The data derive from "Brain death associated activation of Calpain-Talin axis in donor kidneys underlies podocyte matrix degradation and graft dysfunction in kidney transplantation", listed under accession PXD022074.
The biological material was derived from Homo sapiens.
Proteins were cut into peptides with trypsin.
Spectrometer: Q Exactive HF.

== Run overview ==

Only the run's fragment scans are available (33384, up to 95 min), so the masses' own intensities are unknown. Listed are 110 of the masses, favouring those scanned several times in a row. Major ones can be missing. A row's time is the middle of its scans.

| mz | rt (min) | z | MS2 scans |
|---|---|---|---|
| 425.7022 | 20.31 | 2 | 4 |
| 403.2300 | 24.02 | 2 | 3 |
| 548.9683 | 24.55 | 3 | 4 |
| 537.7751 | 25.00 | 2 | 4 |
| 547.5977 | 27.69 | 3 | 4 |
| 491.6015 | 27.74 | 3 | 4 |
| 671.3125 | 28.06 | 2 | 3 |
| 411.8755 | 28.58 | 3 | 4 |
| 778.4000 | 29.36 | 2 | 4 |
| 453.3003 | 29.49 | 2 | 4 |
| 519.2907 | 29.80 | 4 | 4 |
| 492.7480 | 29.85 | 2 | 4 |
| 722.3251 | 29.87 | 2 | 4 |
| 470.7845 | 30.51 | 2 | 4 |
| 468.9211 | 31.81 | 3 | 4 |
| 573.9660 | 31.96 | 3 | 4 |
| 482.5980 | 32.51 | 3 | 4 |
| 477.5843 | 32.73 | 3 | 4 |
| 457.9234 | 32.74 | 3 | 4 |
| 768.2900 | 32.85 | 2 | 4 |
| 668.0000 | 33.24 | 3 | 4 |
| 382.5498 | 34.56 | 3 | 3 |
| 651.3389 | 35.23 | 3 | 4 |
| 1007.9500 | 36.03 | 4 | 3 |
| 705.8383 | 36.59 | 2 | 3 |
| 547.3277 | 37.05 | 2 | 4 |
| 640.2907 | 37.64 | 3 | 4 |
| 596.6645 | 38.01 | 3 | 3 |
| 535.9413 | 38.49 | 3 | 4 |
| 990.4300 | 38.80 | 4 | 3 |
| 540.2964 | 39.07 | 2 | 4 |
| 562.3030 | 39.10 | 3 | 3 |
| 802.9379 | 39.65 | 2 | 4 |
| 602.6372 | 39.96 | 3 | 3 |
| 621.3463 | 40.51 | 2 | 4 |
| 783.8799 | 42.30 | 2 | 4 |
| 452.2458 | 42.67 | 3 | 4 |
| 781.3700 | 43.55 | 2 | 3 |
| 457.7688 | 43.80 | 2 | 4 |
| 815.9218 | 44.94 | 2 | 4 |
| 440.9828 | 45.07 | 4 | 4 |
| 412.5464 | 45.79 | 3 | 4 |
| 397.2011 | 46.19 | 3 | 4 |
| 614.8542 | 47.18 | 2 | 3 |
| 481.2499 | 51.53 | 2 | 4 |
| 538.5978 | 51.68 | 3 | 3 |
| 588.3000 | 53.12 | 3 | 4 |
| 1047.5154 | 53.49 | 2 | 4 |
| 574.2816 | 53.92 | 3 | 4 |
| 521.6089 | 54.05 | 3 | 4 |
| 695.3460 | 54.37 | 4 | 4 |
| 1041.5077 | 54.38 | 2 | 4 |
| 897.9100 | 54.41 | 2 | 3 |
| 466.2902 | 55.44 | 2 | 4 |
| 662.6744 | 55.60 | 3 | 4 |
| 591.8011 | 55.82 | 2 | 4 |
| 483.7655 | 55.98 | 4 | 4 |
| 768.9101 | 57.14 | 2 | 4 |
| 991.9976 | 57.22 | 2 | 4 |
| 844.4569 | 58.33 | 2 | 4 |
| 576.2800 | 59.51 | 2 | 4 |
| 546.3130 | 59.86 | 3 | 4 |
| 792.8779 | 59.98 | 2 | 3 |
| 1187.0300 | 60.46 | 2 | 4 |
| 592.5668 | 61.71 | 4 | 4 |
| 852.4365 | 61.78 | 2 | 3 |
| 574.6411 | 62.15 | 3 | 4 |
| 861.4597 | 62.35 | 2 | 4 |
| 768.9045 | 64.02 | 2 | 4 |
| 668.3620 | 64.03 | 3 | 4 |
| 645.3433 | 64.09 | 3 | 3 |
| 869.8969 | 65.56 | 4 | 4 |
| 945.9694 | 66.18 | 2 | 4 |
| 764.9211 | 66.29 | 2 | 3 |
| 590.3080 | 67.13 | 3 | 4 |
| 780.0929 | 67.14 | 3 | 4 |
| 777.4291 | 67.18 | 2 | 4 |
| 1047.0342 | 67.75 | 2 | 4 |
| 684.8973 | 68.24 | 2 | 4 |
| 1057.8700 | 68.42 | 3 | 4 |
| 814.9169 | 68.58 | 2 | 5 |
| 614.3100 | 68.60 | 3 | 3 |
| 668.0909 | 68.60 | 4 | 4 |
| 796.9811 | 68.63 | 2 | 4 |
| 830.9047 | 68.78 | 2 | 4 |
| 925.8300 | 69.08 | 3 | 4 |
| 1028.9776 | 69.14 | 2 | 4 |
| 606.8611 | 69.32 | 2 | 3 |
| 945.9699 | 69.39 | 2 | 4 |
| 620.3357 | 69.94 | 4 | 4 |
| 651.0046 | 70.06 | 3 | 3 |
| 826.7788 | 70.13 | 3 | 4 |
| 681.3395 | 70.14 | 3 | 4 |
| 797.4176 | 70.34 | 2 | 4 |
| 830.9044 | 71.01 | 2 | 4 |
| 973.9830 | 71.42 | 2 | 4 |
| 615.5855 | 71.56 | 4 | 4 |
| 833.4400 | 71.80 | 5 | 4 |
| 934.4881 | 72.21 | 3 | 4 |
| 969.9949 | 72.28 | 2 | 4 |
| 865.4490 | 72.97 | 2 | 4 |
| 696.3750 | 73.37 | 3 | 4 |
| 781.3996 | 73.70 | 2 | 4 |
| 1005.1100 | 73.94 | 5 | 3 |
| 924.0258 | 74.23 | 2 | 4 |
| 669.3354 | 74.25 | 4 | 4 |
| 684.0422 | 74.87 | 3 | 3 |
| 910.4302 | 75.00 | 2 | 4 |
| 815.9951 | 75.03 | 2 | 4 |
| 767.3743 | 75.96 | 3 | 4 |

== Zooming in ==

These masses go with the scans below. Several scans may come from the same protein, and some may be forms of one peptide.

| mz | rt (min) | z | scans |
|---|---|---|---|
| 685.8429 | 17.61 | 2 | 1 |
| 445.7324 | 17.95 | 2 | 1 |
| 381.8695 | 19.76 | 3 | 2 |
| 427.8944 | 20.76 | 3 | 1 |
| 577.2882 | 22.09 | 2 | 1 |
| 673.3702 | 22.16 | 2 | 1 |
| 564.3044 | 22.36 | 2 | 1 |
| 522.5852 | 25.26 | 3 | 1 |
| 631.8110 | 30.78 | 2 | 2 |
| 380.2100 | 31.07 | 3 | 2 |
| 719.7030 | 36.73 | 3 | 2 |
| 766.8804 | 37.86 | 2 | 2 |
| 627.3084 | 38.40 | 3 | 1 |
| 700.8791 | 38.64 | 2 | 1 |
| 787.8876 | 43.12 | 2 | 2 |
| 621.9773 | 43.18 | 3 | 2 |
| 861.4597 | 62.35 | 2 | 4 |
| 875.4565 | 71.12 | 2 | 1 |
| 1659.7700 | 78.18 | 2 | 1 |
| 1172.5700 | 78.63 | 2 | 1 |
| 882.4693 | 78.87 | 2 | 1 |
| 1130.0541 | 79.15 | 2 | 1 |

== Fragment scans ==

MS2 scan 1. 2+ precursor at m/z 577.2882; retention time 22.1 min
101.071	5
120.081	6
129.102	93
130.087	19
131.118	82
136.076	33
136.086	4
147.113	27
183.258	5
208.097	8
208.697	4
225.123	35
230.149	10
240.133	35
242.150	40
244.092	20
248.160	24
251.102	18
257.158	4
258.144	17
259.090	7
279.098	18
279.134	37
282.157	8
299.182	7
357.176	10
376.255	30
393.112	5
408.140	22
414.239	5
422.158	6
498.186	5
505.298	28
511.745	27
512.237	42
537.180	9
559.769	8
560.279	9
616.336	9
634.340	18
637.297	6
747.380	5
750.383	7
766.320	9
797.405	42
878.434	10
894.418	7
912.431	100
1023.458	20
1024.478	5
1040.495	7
Best match: LQDYEEKTK
Chance of being right: 99%
From: Ezrin (EZR, P15311)
Annotated peaks: 912.431 -> y7, 129.102 -> y1-H2O, 512.237 -> y8-NH3²⁺, 797.405 -> y6, 242.150 -> b2, 225.123 -> b2-NH3, 240.133 -> EK-H2O internal, 136.076 -> imm(Y), 376.255 -> y3, 505.298 -> y4, 147.113 -> y1, 511.745 -> y8-H2O²⁺, 248.160 -> y2, 408.140 -> DYE internal, 1023.458 -> y8-NH3, 244.092 -> QD internal, 130.087 -> y1-NH3, 634.340 -> y5, 251.102 -> DY-CO internal, 279.098 -> DY internal, 258.144 -> EK internal, 357.176 -> b3, 230.149 -> y2-H2O, 537.180 -> DYEE internal, 894.418 -> y7-H2O, 1040.495 -> y8, 259.090 -> EE internal, 422.158 -> YEE internal, 101.071 -> imm(Q)

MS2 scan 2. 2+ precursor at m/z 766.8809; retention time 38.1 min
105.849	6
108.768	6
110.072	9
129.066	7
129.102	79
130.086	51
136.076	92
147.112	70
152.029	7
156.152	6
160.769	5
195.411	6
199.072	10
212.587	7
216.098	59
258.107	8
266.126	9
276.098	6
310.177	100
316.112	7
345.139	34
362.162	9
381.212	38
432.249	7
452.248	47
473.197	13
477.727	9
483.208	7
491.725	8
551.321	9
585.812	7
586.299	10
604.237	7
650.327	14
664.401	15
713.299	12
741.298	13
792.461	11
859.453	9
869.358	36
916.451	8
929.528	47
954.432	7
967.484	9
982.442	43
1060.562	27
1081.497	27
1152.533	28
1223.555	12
Best match: TNEQMHQLVAAYK
Chance of being right: 99%
From: Annexin A6 (ANXA6, P08133)
Annotated peaks: 310.177 -> y2, 136.076 -> imm(Y), 129.102 -> y1-H2O, 147.112 -> y1, 216.098 -> b2, 130.086 -> y1-NH3, 452.248 -> y4, 929.528 -> y8, 982.442 -> b8, 381.212 -> y3, 869.358 -> b7, 345.139 -> b3, 1152.533 -> b10, 1060.562 -> y9, 1081.497 -> b9, 664.401 -> y6, 650.327 -> y11-H2O²⁺, 741.298 -> b6, 473.197 -> b4, 713.299 -> a6, 792.461 -> y7, 586.299 -> y10-NH3²⁺, 199.072 -> b2-NH3, 110.072 -> imm(H), 266.126 -> HQ internal, 551.321 -> y5, 258.107 -> EQ internal, 491.725 -> b8²⁺, 604.237 -> b5, 483.208 -> b8-NH3²⁺

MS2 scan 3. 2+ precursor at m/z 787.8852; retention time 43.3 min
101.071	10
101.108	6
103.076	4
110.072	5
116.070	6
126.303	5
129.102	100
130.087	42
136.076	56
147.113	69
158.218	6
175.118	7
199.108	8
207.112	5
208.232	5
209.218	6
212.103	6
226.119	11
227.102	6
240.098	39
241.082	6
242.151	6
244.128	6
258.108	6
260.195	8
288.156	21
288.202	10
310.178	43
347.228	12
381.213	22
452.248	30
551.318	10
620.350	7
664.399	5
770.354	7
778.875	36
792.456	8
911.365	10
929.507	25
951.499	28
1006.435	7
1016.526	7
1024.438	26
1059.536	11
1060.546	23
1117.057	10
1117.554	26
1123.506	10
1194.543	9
Compared with scan 2, this peptide measures about 42.01 Da heavier. Shared peaks include scan 2's y2, y3, y4, y5, y6, y7, y8 and y9. Moved by the same mass: scan 2's b2 to 258.108, b7 to 911.365, b8 to 1024.438, b9 to 1123.506, b10 to 1194.543.
Best match: [Acetyl]-TNEQMHQLVAAYK
Chance of being right: 90%
From: Annexin A6 (ANXA6, P08133)
Annotated peaks: 129.102 -> y1-H2O, 147.113 -> y1, 136.076 -> imm(Y), 310.178 -> y2, 130.087 -> y1-NH3, 240.098 -> b2-H2O, 778.875 -> prec-H2O²⁺, 452.248 -> y4, 1024.438 -> b8, 929.507 -> y8, 1060.546 -> y9, 381.213 -> y3, 1123.506 -> b9, 911.365 -> b7, 101.071 -> imm(Q), 551.318 -> y5, 1194.543 -> b10, 792.456 -> y7, 1006.435 -> b8-H2O, 116.070 -> a1, 101.108 -> imm(K), 241.082 -> b2-NH3, 258.108 -> b2, 664.399 -> y6, 110.072 -> imm(H)

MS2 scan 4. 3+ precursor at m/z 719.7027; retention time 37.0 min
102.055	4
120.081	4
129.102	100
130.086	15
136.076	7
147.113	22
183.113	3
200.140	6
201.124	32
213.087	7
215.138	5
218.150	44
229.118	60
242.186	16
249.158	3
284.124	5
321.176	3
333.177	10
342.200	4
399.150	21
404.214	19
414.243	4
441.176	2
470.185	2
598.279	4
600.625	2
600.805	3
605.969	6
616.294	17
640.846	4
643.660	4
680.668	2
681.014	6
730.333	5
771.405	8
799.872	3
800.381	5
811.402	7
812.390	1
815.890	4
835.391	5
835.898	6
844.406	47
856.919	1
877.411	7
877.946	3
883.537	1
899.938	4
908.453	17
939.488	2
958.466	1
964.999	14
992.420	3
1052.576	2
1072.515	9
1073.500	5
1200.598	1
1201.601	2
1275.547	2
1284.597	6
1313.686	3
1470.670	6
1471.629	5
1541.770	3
Best match: VELKGTVRPANDFNPDADAK
Chance of being right: 99%
From: Annexin A6 (ANXA6, P08133)
Annotated peaks: 129.102 -> y1-H2O, 229.118 -> b2, 844.406 -> y16²⁺, 218.150 -> y2, 201.124 -> a2, 147.113 -> y1, 399.150 -> PDAD internal, 404.214 -> y4, 908.453 -> y17²⁺, 616.294 -> y6, 242.186 -> LK internal, 130.086 -> y1-NH3, 964.999 -> y18²⁺, 333.177 -> y3, 771.405 -> b14²⁺, 213.087 -> PD internal, 877.411 -> y8, 835.898 -> y16-NH3²⁺, 200.140 -> y2-H2O, 605.969 -> y17³⁺, 730.333 -> y7, 284.124 -> PDA internal, 414.243 -> GTVR internal, 815.890 -> y15²⁺, 640.846 -> b12²⁺, 899.938 -> y17-NH3²⁺, 120.081 -> imm(F), 598.279 -> y6-H2O, 102.055 -> imm(E), 342.200 -> b3, 470.185 -> PDADA internal, 883.537 -> b8

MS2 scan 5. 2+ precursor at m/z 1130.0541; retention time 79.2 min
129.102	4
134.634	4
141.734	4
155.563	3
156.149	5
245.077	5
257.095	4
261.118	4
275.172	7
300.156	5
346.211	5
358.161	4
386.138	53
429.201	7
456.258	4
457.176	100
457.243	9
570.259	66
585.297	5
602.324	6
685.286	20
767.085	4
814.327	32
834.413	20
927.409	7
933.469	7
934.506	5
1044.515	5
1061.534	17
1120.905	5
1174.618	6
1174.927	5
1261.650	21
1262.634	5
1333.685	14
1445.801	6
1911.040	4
Best match: C[Pyro-carbamidomethyl]IEALDELASLQVTMQQAQK
Chance of being right: 75%
From: PC4 and SFRS1-interacting protein (PSIP1, O75475), if the peptide is right
Annotated peaks: 457.176 -> b4, 570.259 -> b5, 386.138 -> b3, 814.327 -> b7, 1261.650 -> y11, 685.286 -> b6, 834.413 -> y7, 1061.534 -> y9, 457.243 -> y4-NH3, 933.469 -> y8, 275.172 -> y2, 927.409 -> b8, 1174.618 -> y10, 602.324 -> y5, 1445.801 -> y13, 585.297 -> y5-NH3, 300.156 -> ALD internal, 245.077 -> DE internal, 1044.515 -> y9-NH3, 346.211 -> y3, 257.095 -> b2, 358.161 -> LDE internal, 129.102 -> y1-H2O, 456.258 -> y4-H2O

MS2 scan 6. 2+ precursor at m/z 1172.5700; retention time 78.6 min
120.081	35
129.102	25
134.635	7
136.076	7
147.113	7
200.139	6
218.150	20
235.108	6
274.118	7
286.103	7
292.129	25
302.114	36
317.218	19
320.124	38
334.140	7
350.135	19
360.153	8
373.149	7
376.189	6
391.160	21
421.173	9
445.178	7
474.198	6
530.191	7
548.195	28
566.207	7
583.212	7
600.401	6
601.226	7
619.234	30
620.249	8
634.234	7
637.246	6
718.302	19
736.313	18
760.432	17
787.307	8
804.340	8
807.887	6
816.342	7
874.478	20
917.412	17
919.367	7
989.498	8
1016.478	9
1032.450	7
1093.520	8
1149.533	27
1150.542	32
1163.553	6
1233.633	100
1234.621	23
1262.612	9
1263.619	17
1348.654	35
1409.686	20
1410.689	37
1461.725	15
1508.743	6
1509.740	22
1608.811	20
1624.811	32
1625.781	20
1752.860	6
Best match: ESSFDAVFLDPFDNC[Carbamidomethyl]GLIVAK
Chance of being right: 90%
From: UDP-glucuronosyltransferase 1A9 (UGT1A9, O60656)
Annotated peaks: 1233.633 -> y11, 120.081 -> imm(F), 1348.654 -> y12, 619.234 -> b6-H2O, 548.195 -> b5-H2O, 129.102 -> y1-H2O, 218.150 -> y2, 874.478 -> y8, 1608.811 -> y14, 317.218 -> y3, 718.302 -> b7-H2O, 350.135 -> SFD internal, 736.313 -> b7, 760.432 -> y7, 1461.725 -> y13, 421.173 -> SFDA internal, 360.153 -> DPF internal, 989.498 -> y9, 334.140 -> FDA internal, 566.207 -> b5, 147.113 -> y1, 286.103 -> b3-H2O, 1163.553 -> prec-H2O²⁺, 600.401 -> y6, 637.246 -> b6, 200.139 -> y2-H2O, 474.198 -> PFDN internal, 235.108 -> SF internal

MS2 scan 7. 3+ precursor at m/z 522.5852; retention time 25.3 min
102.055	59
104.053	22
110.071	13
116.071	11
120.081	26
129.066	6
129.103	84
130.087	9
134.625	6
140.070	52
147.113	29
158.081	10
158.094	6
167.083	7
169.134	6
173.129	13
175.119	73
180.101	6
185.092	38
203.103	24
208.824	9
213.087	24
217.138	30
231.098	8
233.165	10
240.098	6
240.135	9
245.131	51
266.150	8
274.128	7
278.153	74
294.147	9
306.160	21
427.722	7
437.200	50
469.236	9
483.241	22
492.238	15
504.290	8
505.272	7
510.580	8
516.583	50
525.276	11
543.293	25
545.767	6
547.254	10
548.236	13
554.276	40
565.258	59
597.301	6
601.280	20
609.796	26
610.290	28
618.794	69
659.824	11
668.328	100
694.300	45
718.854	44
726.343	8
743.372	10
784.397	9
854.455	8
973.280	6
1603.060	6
Best match: ETVEREKEQMMR
Chance of being right: 99%
From: Ezrin (EZR, P15311)
Annotated peaks: 668.328 -> y10²⁺, 175.119 -> y1, 618.794 -> y9²⁺, 102.055 -> a1, 565.258 -> y4, 437.200 -> y3, 516.583 -> prec-H2O³⁺, 694.300 -> y5, 718.854 -> y11²⁺, 554.276 -> y8²⁺, 609.796 -> y9-H2O²⁺, 213.087 -> b2-H2O, 203.103 -> a2, 104.053 -> imm(M), 306.160 -> y2, 492.238 -> b8-H2O²⁺, 548.236 -> y4-NH3, 726.343 -> b6-H2O, 231.098 -> b2, 427.722 -> b7-H2O²⁺, 597.301 -> b5-H2O, 158.094 -> y1-NH3

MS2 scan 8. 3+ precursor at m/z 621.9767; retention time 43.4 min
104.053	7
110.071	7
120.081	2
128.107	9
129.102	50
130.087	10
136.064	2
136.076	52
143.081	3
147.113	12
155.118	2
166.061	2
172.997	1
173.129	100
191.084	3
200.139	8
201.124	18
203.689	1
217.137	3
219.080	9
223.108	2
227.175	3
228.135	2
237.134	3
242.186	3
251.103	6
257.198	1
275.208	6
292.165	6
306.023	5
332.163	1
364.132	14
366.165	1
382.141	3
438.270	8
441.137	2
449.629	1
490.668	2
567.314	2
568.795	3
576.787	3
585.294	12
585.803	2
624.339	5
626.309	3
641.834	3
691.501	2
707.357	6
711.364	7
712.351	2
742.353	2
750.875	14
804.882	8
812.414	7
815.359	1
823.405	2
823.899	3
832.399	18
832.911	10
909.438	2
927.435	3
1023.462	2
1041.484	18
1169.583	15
Best match: SLYSMIKNDTSGEYKK
Chance of being right: 99%
From: Annexin A6 (ANXA6, P08133)
Annotated peaks: 173.129 -> a2, 136.076 -> imm(Y), 129.102 -> y1-H2O, 1041.484 -> y9, 832.399 -> y14²⁺, 201.124 -> b2, 1169.583 -> y10, 750.875 -> y13²⁺, 364.132 -> YSM-H2O internal, 585.294 -> y10²⁺, 147.113 -> y1, 130.087 -> y1-NH3, 219.080 -> SM internal, 438.270 -> y3, 711.364 -> y6, 812.414 -> y7, 104.053 -> imm(M), 707.357 -> y12²⁺, 275.208 -> y2, 292.165 -> YK internal, 251.103 -> YS internal, 624.339 -> y5, 641.834 -> y11²⁺, 242.186 -> IK internal, 823.899 -> y14-NH3²⁺, 927.435 -> y8, 576.787 -> y10-NH3²⁺, 191.084 -> SM-CO internal, 382.141 -> YSM internal, 823.405 -> y14-H2O²⁺, 1023.462 -> y9-H2O, 223.108 -> YS-CO internal, 567.314 -> y4, 742.353 -> y13-NH3²⁺, 909.438 -> y8-H2O, 257.198 -> y2-H2O, 332.163 -> SMI internal

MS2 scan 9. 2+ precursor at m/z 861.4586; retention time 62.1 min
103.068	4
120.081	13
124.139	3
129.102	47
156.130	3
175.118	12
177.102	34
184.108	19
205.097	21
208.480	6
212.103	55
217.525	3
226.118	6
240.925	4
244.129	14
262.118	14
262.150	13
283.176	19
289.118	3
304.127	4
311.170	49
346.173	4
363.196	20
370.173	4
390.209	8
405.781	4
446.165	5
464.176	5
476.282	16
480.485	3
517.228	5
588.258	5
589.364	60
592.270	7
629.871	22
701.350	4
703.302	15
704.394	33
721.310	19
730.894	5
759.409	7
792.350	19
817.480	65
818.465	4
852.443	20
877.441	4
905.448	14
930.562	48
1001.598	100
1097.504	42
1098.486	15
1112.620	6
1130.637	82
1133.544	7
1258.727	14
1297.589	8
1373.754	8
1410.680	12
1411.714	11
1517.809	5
Best match: GFGSDKEAILDIITSR
Chance of being right: 99%
From: Annexin A6 (ANXA6, P08133)
Annotated peaks: 1001.598 -> y9, 1130.637 -> y10, 817.480 -> y7, 589.364 -> y5, 930.562 -> y8, 177.102 -> a2, 704.394 -> y6, 629.871 -> y11²⁺, 205.097 -> b2, 363.196 -> y3, 852.443 -> prec-H2O²⁺, 721.310 -> b7, 792.350 -> b8, 476.282 -> y4, 703.302 -> b7-H2O, 1258.727 -> y11, 262.118 -> b3, 244.129 -> DK internal, 262.150 -> y2, 120.081 -> imm(F), 175.118 -> y1, 1373.754 -> y12, 1133.544 -> b11, 759.409 -> y14²⁺, 592.270 -> b6, 1112.620 -> y10-H2O, 446.165 -> b5-H2O, 1517.809 -> y14, 464.176 -> b5, 346.173 -> y3-NH3

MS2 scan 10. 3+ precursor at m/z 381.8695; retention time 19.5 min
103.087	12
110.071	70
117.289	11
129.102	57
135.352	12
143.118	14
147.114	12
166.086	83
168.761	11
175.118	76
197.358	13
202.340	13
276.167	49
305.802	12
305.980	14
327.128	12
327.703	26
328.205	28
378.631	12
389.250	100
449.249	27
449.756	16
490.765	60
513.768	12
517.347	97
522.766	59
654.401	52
Best match: VM[Oxidation]DQHKLTR
Chance of being right: 99%
From: Ezrin (EZR, P15311)
Annotated peaks: 389.250 -> y3, 517.347 -> y4, 175.118 -> y1, 110.071 -> imm(H), 490.765 -> y8-CH4SO²⁺, 522.766 -> y8²⁺, 654.401 -> y5, 276.167 -> y2, 449.249 -> y7²⁺, 327.703 -> y5²⁺, 513.768 -> y8-H2O²⁺

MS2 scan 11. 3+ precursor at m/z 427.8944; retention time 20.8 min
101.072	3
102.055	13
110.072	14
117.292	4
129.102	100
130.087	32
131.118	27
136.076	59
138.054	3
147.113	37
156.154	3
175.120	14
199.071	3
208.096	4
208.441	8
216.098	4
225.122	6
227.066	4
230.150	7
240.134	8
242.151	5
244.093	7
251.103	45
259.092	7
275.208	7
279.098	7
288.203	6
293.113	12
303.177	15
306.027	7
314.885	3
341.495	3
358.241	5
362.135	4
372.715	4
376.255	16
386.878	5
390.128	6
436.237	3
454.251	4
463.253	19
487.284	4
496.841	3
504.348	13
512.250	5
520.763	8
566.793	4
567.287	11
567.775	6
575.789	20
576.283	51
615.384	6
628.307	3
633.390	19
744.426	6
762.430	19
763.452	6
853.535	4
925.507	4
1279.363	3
Compared with scan 1, the neutral mass is about 128.10 Da heavier. Recurring here: that scan's b2 and y1. Shifted by that mass: scan 1's y2 to 376.255 (y3 here), y3 to 504.348 (y4 here), y4 to 633.390 (y5 here), y5 to 762.430 (y6 here), y6 to 925.507 (y7 here).
Best match: LQDYEEKTKK
Chance of being right: 99%
From: Ezrin (EZR, P15311)
Annotated peaks: 129.102 -> y1-H2O, 136.076 -> imm(Y), 576.283 -> y9-NH3²⁺, 251.103 -> DY-CO internal, 147.113 -> y1, 130.087 -> y1-NH3, 575.789 -> y9-H2O²⁺, 463.253 -> y7²⁺, 633.390 -> y5, 762.430 -> y6, 376.255 -> y3, 102.055 -> imm(E), 504.348 -> y4, 293.113 -> YE internal, 520.763 -> y8²⁺, 275.208 -> y2, 244.093 -> QD internal, 279.098 -> DY internal, 259.092 -> EE internal, 230.150 -> KT internal, 225.122 -> b2-NH3, 615.384 -> y5-H2O, 744.426 -> y6-H2O, 358.241 -> y3-H2O, 512.250 -> y8-NH3²⁺, 242.151 -> b2, 487.284 -> EKTK internal, 454.251 -> y7-H2O²⁺, 925.507 -> y7, 372.715 -> y6-H2O²⁺, 216.098 -> QD-CO internal, 101.072 -> imm(Q)

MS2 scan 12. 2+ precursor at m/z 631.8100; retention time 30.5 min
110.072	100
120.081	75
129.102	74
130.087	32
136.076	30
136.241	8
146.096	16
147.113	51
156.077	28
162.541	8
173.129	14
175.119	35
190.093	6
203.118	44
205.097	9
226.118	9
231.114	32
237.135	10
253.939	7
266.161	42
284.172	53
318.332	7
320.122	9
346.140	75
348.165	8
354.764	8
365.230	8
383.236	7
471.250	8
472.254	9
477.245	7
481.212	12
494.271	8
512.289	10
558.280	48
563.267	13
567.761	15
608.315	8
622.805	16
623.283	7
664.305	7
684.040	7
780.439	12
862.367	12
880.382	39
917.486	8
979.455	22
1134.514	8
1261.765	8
Best match: no reliable match

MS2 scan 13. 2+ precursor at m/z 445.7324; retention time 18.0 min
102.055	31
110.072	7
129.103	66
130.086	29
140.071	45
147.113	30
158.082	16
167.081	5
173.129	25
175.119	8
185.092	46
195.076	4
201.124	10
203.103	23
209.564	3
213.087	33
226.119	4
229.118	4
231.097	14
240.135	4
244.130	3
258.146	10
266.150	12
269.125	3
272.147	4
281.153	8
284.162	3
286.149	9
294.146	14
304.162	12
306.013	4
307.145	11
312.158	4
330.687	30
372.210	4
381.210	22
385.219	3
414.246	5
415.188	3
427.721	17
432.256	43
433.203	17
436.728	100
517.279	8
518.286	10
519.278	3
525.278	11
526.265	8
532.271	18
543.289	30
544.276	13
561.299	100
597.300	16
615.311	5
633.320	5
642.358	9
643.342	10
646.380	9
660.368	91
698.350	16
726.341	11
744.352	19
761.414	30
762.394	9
Against scan 7, this peptide measures about 675.28 Da lighter. Shared peaks include scan 7's b2. Shifted by that mass, divided by the ion's charge: scan 7's y9²⁺ to 281.153 (y4²⁺ here), y10²⁺ to 330.687 (y5²⁺ here), y11²⁺ to 381.210 (y6²⁺ here).
Best match: ETVEREK
Chance of being right: 99%
From: Ezrin (EZR, P15311)
Annotated peaks: 561.299 -> y4, 436.728 -> prec-H2O²⁺, 660.368 -> y5, 129.103 -> y1-H2O, 432.256 -> y3, 213.087 -> b2-H2O, 102.055 -> a1, 330.687 -> y5²⁺, 543.289 -> y4-H2O, 761.414 -> y6, 147.113 -> y1, 130.086 -> y1-NH3, 173.129 -> TV-CO internal, 203.103 -> a2, 381.210 -> y6²⁺, 744.352 -> b6, 597.300 -> b5-H2O, 231.097 -> b2, 544.276 -> y4-NH3, 726.341 -> b6-H2O, 201.124 -> TV internal, 643.342 -> y5-NH3, 258.146 -> y2-H2O, 286.149 -> ER internal, 642.358 -> y5-H2O, 281.153 -> y4²⁺, 414.246 -> y3-H2O, 615.311 -> b5, 312.158 -> b3-H2O, 272.147 -> y4-H2O²⁺, 372.210 -> y6-H2O²⁺, 229.118 -> VE internal, 385.219 -> VER internal

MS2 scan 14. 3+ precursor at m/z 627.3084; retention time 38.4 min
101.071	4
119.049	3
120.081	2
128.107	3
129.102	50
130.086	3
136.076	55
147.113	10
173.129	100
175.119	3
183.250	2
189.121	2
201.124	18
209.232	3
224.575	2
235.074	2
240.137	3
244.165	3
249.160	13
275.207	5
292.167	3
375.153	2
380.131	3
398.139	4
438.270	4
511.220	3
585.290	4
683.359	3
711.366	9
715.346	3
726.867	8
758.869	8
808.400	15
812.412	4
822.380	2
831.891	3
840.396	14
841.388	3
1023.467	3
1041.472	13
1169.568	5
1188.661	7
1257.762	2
Against scan 8, the neutral mass is about 16.00 Da heavier. Shared peaks include scan 8's b2, y1, y2, y3, y6, y7 and y9. Shifted by that mass, divided by the ion's charge: scan 8's y12²⁺ to 715.346, y13²⁺ to 758.869, y14²⁺ to 840.396.
Best match: SLYSM[Oxidation]IKNDTSGEYKK
Chance of being right: 99%
From: Annexin A6 (ANXA6, P08133)
Annotated peaks: 173.129 -> a2, 136.076 -> imm(Y), 129.102 -> y1-H2O, 201.124 -> b2, 808.400 -> y14-CH4SO²⁺, 840.396 -> y14²⁺, 1041.472 -> y9, 147.113 -> y1, 711.366 -> y6, 758.869 -> y13²⁺, 726.867 -> y13-CH4SO²⁺, 1169.568 -> b10, 275.207 -> y2, 812.412 -> y7, 398.139 -> YSM[Oxidation] internal, 438.270 -> y3, 831.891 -> y14-NH3²⁺, 1023.467 -> y9-H2O, 715.346 -> y12²⁺, 130.086 -> y1-NH3, 511.220 -> LYSM[Oxidation] internal, 292.167 -> YK internal, 235.074 -> SM[Oxidation] internal, 375.153 -> TSGE internal

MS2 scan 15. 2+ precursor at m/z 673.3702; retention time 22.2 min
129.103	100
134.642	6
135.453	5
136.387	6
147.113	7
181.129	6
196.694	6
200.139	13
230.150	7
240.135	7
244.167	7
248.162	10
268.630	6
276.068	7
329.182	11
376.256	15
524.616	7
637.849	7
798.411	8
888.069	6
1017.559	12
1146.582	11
Best match: AKEAQDDLVKTK
Chance of being right: 99%
From: Ezrin (EZR, P15311)
Annotated peaks: 129.103 -> y1-H2O, 376.256 -> y3, 200.139 -> b2, 1017.559 -> y9, 329.182 -> b3, 1146.582 -> y10, 248.162 -> y2, 637.849 -> y11²⁺, 230.150 -> y2-H2O, 147.113 -> y1

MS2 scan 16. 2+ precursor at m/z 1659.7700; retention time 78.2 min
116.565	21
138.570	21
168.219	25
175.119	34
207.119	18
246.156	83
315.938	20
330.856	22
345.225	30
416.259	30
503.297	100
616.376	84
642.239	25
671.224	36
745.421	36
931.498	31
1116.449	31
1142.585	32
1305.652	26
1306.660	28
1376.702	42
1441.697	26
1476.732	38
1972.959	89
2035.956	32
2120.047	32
Best match: LSGGDDDAAGQFFPEAAQVAYQM[Oxidation]WELSAVAR isolated at M+2
Chance of being right: 80%
Alternatives: LSGGDDDAAGQFFPEAAQVAYQ[Deamidated]M[Oxidation]WELSAVAR isolated at M+1 - 5%
From: Annexin A6 (ANXA6, P08133)
Annotated peaks for the first candidate: 503.297 -> y5, 616.376 -> y6, 246.156 -> y2, 1376.702 -> y12-CH4SO, 745.421 -> y7, 175.119 -> y1, 2035.956 -> y18, 1116.449 -> b12-H2O, 931.498 -> y8, 345.225 -> y3, 416.259 -> y4, 1306.660 -> y11-CH4SO+i, 1305.652 -> y11-CH4SO, 642.239 -> b7-H2O

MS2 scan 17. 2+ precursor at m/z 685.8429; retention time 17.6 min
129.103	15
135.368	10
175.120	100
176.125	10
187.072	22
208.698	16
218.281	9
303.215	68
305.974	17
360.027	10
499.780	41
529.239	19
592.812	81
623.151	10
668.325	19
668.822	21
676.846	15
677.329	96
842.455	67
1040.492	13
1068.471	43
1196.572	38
Best match: GEGERPAQNEKR
Chance of being right: 90%
From: Heterogeneous nuclear ribonucleoprotein M (HNRNPM, P52272)
Annotated peaks: 175.120 -> y1, 677.329 -> prec-NH3²⁺, 592.812 -> y10²⁺, 303.215 -> y2, 842.455 -> y7, 1068.471 -> b10, 499.780 -> y8²⁺, 1196.572 -> b11, 187.072 -> b2, 529.239 -> b5, 676.846 -> prec-H2O²⁺, 176.125 -> y1+i

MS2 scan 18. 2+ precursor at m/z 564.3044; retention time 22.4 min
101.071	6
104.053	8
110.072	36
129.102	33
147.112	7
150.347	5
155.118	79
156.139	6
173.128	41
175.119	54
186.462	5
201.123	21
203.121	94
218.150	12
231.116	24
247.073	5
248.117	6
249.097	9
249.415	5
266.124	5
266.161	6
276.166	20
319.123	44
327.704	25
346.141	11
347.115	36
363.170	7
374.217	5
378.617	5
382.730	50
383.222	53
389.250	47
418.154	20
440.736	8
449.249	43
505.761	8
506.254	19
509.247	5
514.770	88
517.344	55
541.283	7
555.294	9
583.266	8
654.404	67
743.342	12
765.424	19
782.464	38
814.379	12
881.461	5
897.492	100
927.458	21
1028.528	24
Relative to scan 10, the neutral mass is about 15.99 Da lighter. Recurring here: scan 10's y1, y2, y3, y4, y5, y5²⁺ and y7²⁺. Moved by the same mass, divided by the ion's charge: scan 10's y8²⁺ to 514.770.
Best match: VMDQHKLTR
Chance of being right: 99%
From: Ezrin (EZR, P15311)
Annotated peaks: 897.492 -> y7, 203.121 -> a2, 514.770 -> y8²⁺, 654.404 -> y5, 517.344 -> y4, 175.119 -> y1, 383.222 -> y6-NH3²⁺, 382.730 -> y6-H2O²⁺, 389.250 -> y3, 449.249 -> y7²⁺, 782.464 -> y6, 110.072 -> imm(H), 327.704 -> y5²⁺, 1028.528 -> y8, 231.116 -> b2, 276.166 -> y2, 506.254 -> y8-NH3²⁺, 346.141 -> b3, 555.294 -> prec-H2O²⁺, 505.761 -> y8-H2O²⁺, 440.736 -> y7-NH3²⁺, 104.053 -> imm(M), 266.161 -> HK internal, 101.071 -> imm(Q), 247.073 -> MD internal, 509.247 -> DQHK internal, 266.124 -> QH internal

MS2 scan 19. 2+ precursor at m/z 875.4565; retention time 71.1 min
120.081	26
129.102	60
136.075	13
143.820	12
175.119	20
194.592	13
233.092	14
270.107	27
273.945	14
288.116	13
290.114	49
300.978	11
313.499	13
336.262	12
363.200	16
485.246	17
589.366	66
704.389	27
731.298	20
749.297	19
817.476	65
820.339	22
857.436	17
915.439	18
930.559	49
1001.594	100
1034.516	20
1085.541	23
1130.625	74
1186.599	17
Against scan 9, the neutral mass is about 28.00 Da heavier. The peaks in common include that scan's y1, y3, y5, y6, y7, y8, y9 and y10. Shifted by that mass: scan 9's b2 to 233.092, b3 to 290.114, b7 to 749.297, b8 to 820.339.
Best match: [Formyl]-GFGSDKEAILDIITSR
Chance of being right: 90%
From: Annexin A6 (ANXA6, P08133)
Annotated peaks: 1001.594 -> y9, 1130.625 -> y10, 589.366 -> y5, 817.476 -> y7, 930.559 -> y8, 290.114 -> b3, 704.389 -> y6, 120.081 -> imm(F), 820.339 -> b8, 175.119 -> y1, 731.298 -> b7-H2O, 749.297 -> b7, 363.200 -> y3, 233.092 -> b2

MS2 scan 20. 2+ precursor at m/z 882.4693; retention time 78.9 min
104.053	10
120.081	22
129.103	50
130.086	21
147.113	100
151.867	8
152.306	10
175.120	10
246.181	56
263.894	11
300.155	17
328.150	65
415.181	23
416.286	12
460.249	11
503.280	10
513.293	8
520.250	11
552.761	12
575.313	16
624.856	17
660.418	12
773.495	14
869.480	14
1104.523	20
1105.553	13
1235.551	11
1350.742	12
Best match: [Formyl]-GELSGDFEKLMLAVVK
Chance of being right: 90%
From: Annexin A6 (ANXA6, P08133)
Annotated peaks: 147.113 -> y1, 328.150 -> b3, 246.181 -> y2, 129.103 -> y1-H2O, 415.181 -> b4, 120.081 -> imm(F), 130.086 -> y1-NH3, 1104.523 -> b10, 300.155 -> a3, 773.495 -> y7, 552.761 -> b10²⁺, 416.286 -> y4, 660.418 -> y6, 1235.551 -> b11, 104.053 -> imm(M)

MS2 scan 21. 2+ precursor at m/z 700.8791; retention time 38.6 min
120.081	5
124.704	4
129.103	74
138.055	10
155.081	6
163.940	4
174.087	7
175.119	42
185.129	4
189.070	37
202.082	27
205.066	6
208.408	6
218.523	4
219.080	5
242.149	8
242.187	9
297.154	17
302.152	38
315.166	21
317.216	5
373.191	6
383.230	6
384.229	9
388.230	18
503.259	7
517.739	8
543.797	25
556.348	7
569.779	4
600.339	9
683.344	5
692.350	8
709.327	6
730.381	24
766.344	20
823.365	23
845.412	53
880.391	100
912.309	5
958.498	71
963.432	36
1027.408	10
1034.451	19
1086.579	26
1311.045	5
Best match: NSLKIDNLDVNR
Chance of being right: 99%
From: PC4 and SFRS1-interacting protein (PSIP1, O75475)
Annotated peaks: 958.498 -> y8, 845.412 -> y7, 175.119 -> y1, 202.082 -> b2, 1086.579 -> y9, 543.797 -> y9²⁺, 730.381 -> y6, 315.166 -> b3, 388.230 -> y3, 297.154 -> b3-H2O, 600.339 -> y10²⁺, 242.187 -> LK internal, 503.259 -> y4, 174.087 -> a2, 556.348 -> b5

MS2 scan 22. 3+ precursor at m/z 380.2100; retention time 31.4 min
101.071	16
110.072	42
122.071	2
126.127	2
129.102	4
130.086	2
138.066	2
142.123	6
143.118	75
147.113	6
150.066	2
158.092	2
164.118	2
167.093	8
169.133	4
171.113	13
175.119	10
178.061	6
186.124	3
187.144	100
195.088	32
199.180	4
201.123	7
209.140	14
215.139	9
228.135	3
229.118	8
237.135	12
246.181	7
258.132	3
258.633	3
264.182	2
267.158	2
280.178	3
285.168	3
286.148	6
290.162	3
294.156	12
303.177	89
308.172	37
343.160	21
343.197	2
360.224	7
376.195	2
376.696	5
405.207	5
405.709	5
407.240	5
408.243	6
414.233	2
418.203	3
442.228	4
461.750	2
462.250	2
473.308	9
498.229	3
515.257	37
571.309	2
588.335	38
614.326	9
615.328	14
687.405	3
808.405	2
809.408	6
Best match: GKGTIFM[Oxidation]GRR
Chance of being right: 90%
From: Isoform 2 of Calcium uptake protein 1, mitochondrial (MICU1, Q9BPX6-2)
Annotated peaks: 175.119 -> y1, 186.124 -> b2, 158.092 -> y1-NH3, 376.195 -> b7²⁺, 808.405 -> b8

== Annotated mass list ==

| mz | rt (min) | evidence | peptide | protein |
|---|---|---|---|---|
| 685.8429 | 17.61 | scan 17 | GEGERPAQNEKR | HNRNPM |
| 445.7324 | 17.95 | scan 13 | ETVEREK | EZR |
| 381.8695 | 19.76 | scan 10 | VM[Oxidation]DQHKLTR | EZR |
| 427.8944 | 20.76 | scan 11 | LQDYEEKTKK | EZR |
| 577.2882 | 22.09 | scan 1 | LQDYEEKTK | EZR |
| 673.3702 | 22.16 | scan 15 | AKEAQDDLVKTK | EZR |
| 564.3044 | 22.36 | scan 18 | VMDQHKLTR | EZR |
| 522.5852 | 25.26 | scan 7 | ETVEREKEQMMR | EZR |
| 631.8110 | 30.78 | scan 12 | no label | - |
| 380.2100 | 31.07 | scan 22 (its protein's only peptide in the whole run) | GKGTIFM[Oxidation]GRR | MICU1 (rests on one peptide) |
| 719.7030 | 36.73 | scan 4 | VELKGTVRPANDFNPDADAK | ANXA6 |
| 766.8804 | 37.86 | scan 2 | TNEQMHQLVAAYK | ANXA6 |
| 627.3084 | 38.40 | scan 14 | SLYSM[Oxidation]IKNDTSGEYKK | ANXA6 |
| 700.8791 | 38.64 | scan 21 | NSLKIDNLDVNR | PSIP1 |
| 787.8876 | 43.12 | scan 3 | [Acetyl]-TNEQMHQLVAAYK | ANXA6 |
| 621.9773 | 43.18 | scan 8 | SLYSMIKNDTSGEYKK | ANXA6 |
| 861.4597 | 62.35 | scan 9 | GFGSDKEAILDIITSR | ANXA6 |
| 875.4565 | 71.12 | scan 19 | [Formyl]-GFGSDKEAILDIITSR | ANXA6 |
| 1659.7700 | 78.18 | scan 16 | LSGGDDDAAGQFFPEAAQVAYQM[Oxidation]WELSAVAR isolated at M+2 (uncertain) | ANXA6 |
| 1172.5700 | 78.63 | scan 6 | ESSFDAVFLDPFDNC[Carbamidomethyl]GLIVAK | UGT1A9 |
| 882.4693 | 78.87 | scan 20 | [Formyl]-GELSGDFEKLMLAVVK | ANXA6 |
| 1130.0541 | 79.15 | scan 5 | C[Pyro-carbamidomethyl]IEALDELASLQVTMQQAQK (uncertain) | PSIP1, if the peptide is right |

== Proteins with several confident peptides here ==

- Scans 1, 7, 10, 11, 13, 15 and 18: 6 peptides of Ezrin (EZR, P15311). These scans cover residues 157-165, 331-342, 351-360 and 449-460 of its 586 residues.
- Scans 2, 3, 4, 8, 9, 14, 16, 19 and 20: 6 peptides of Annexin A6 (ANXA6, P08133). These scans cover residues 35-50, 123-135, 232-247, 300-315 and 320-370 of its 673 residues.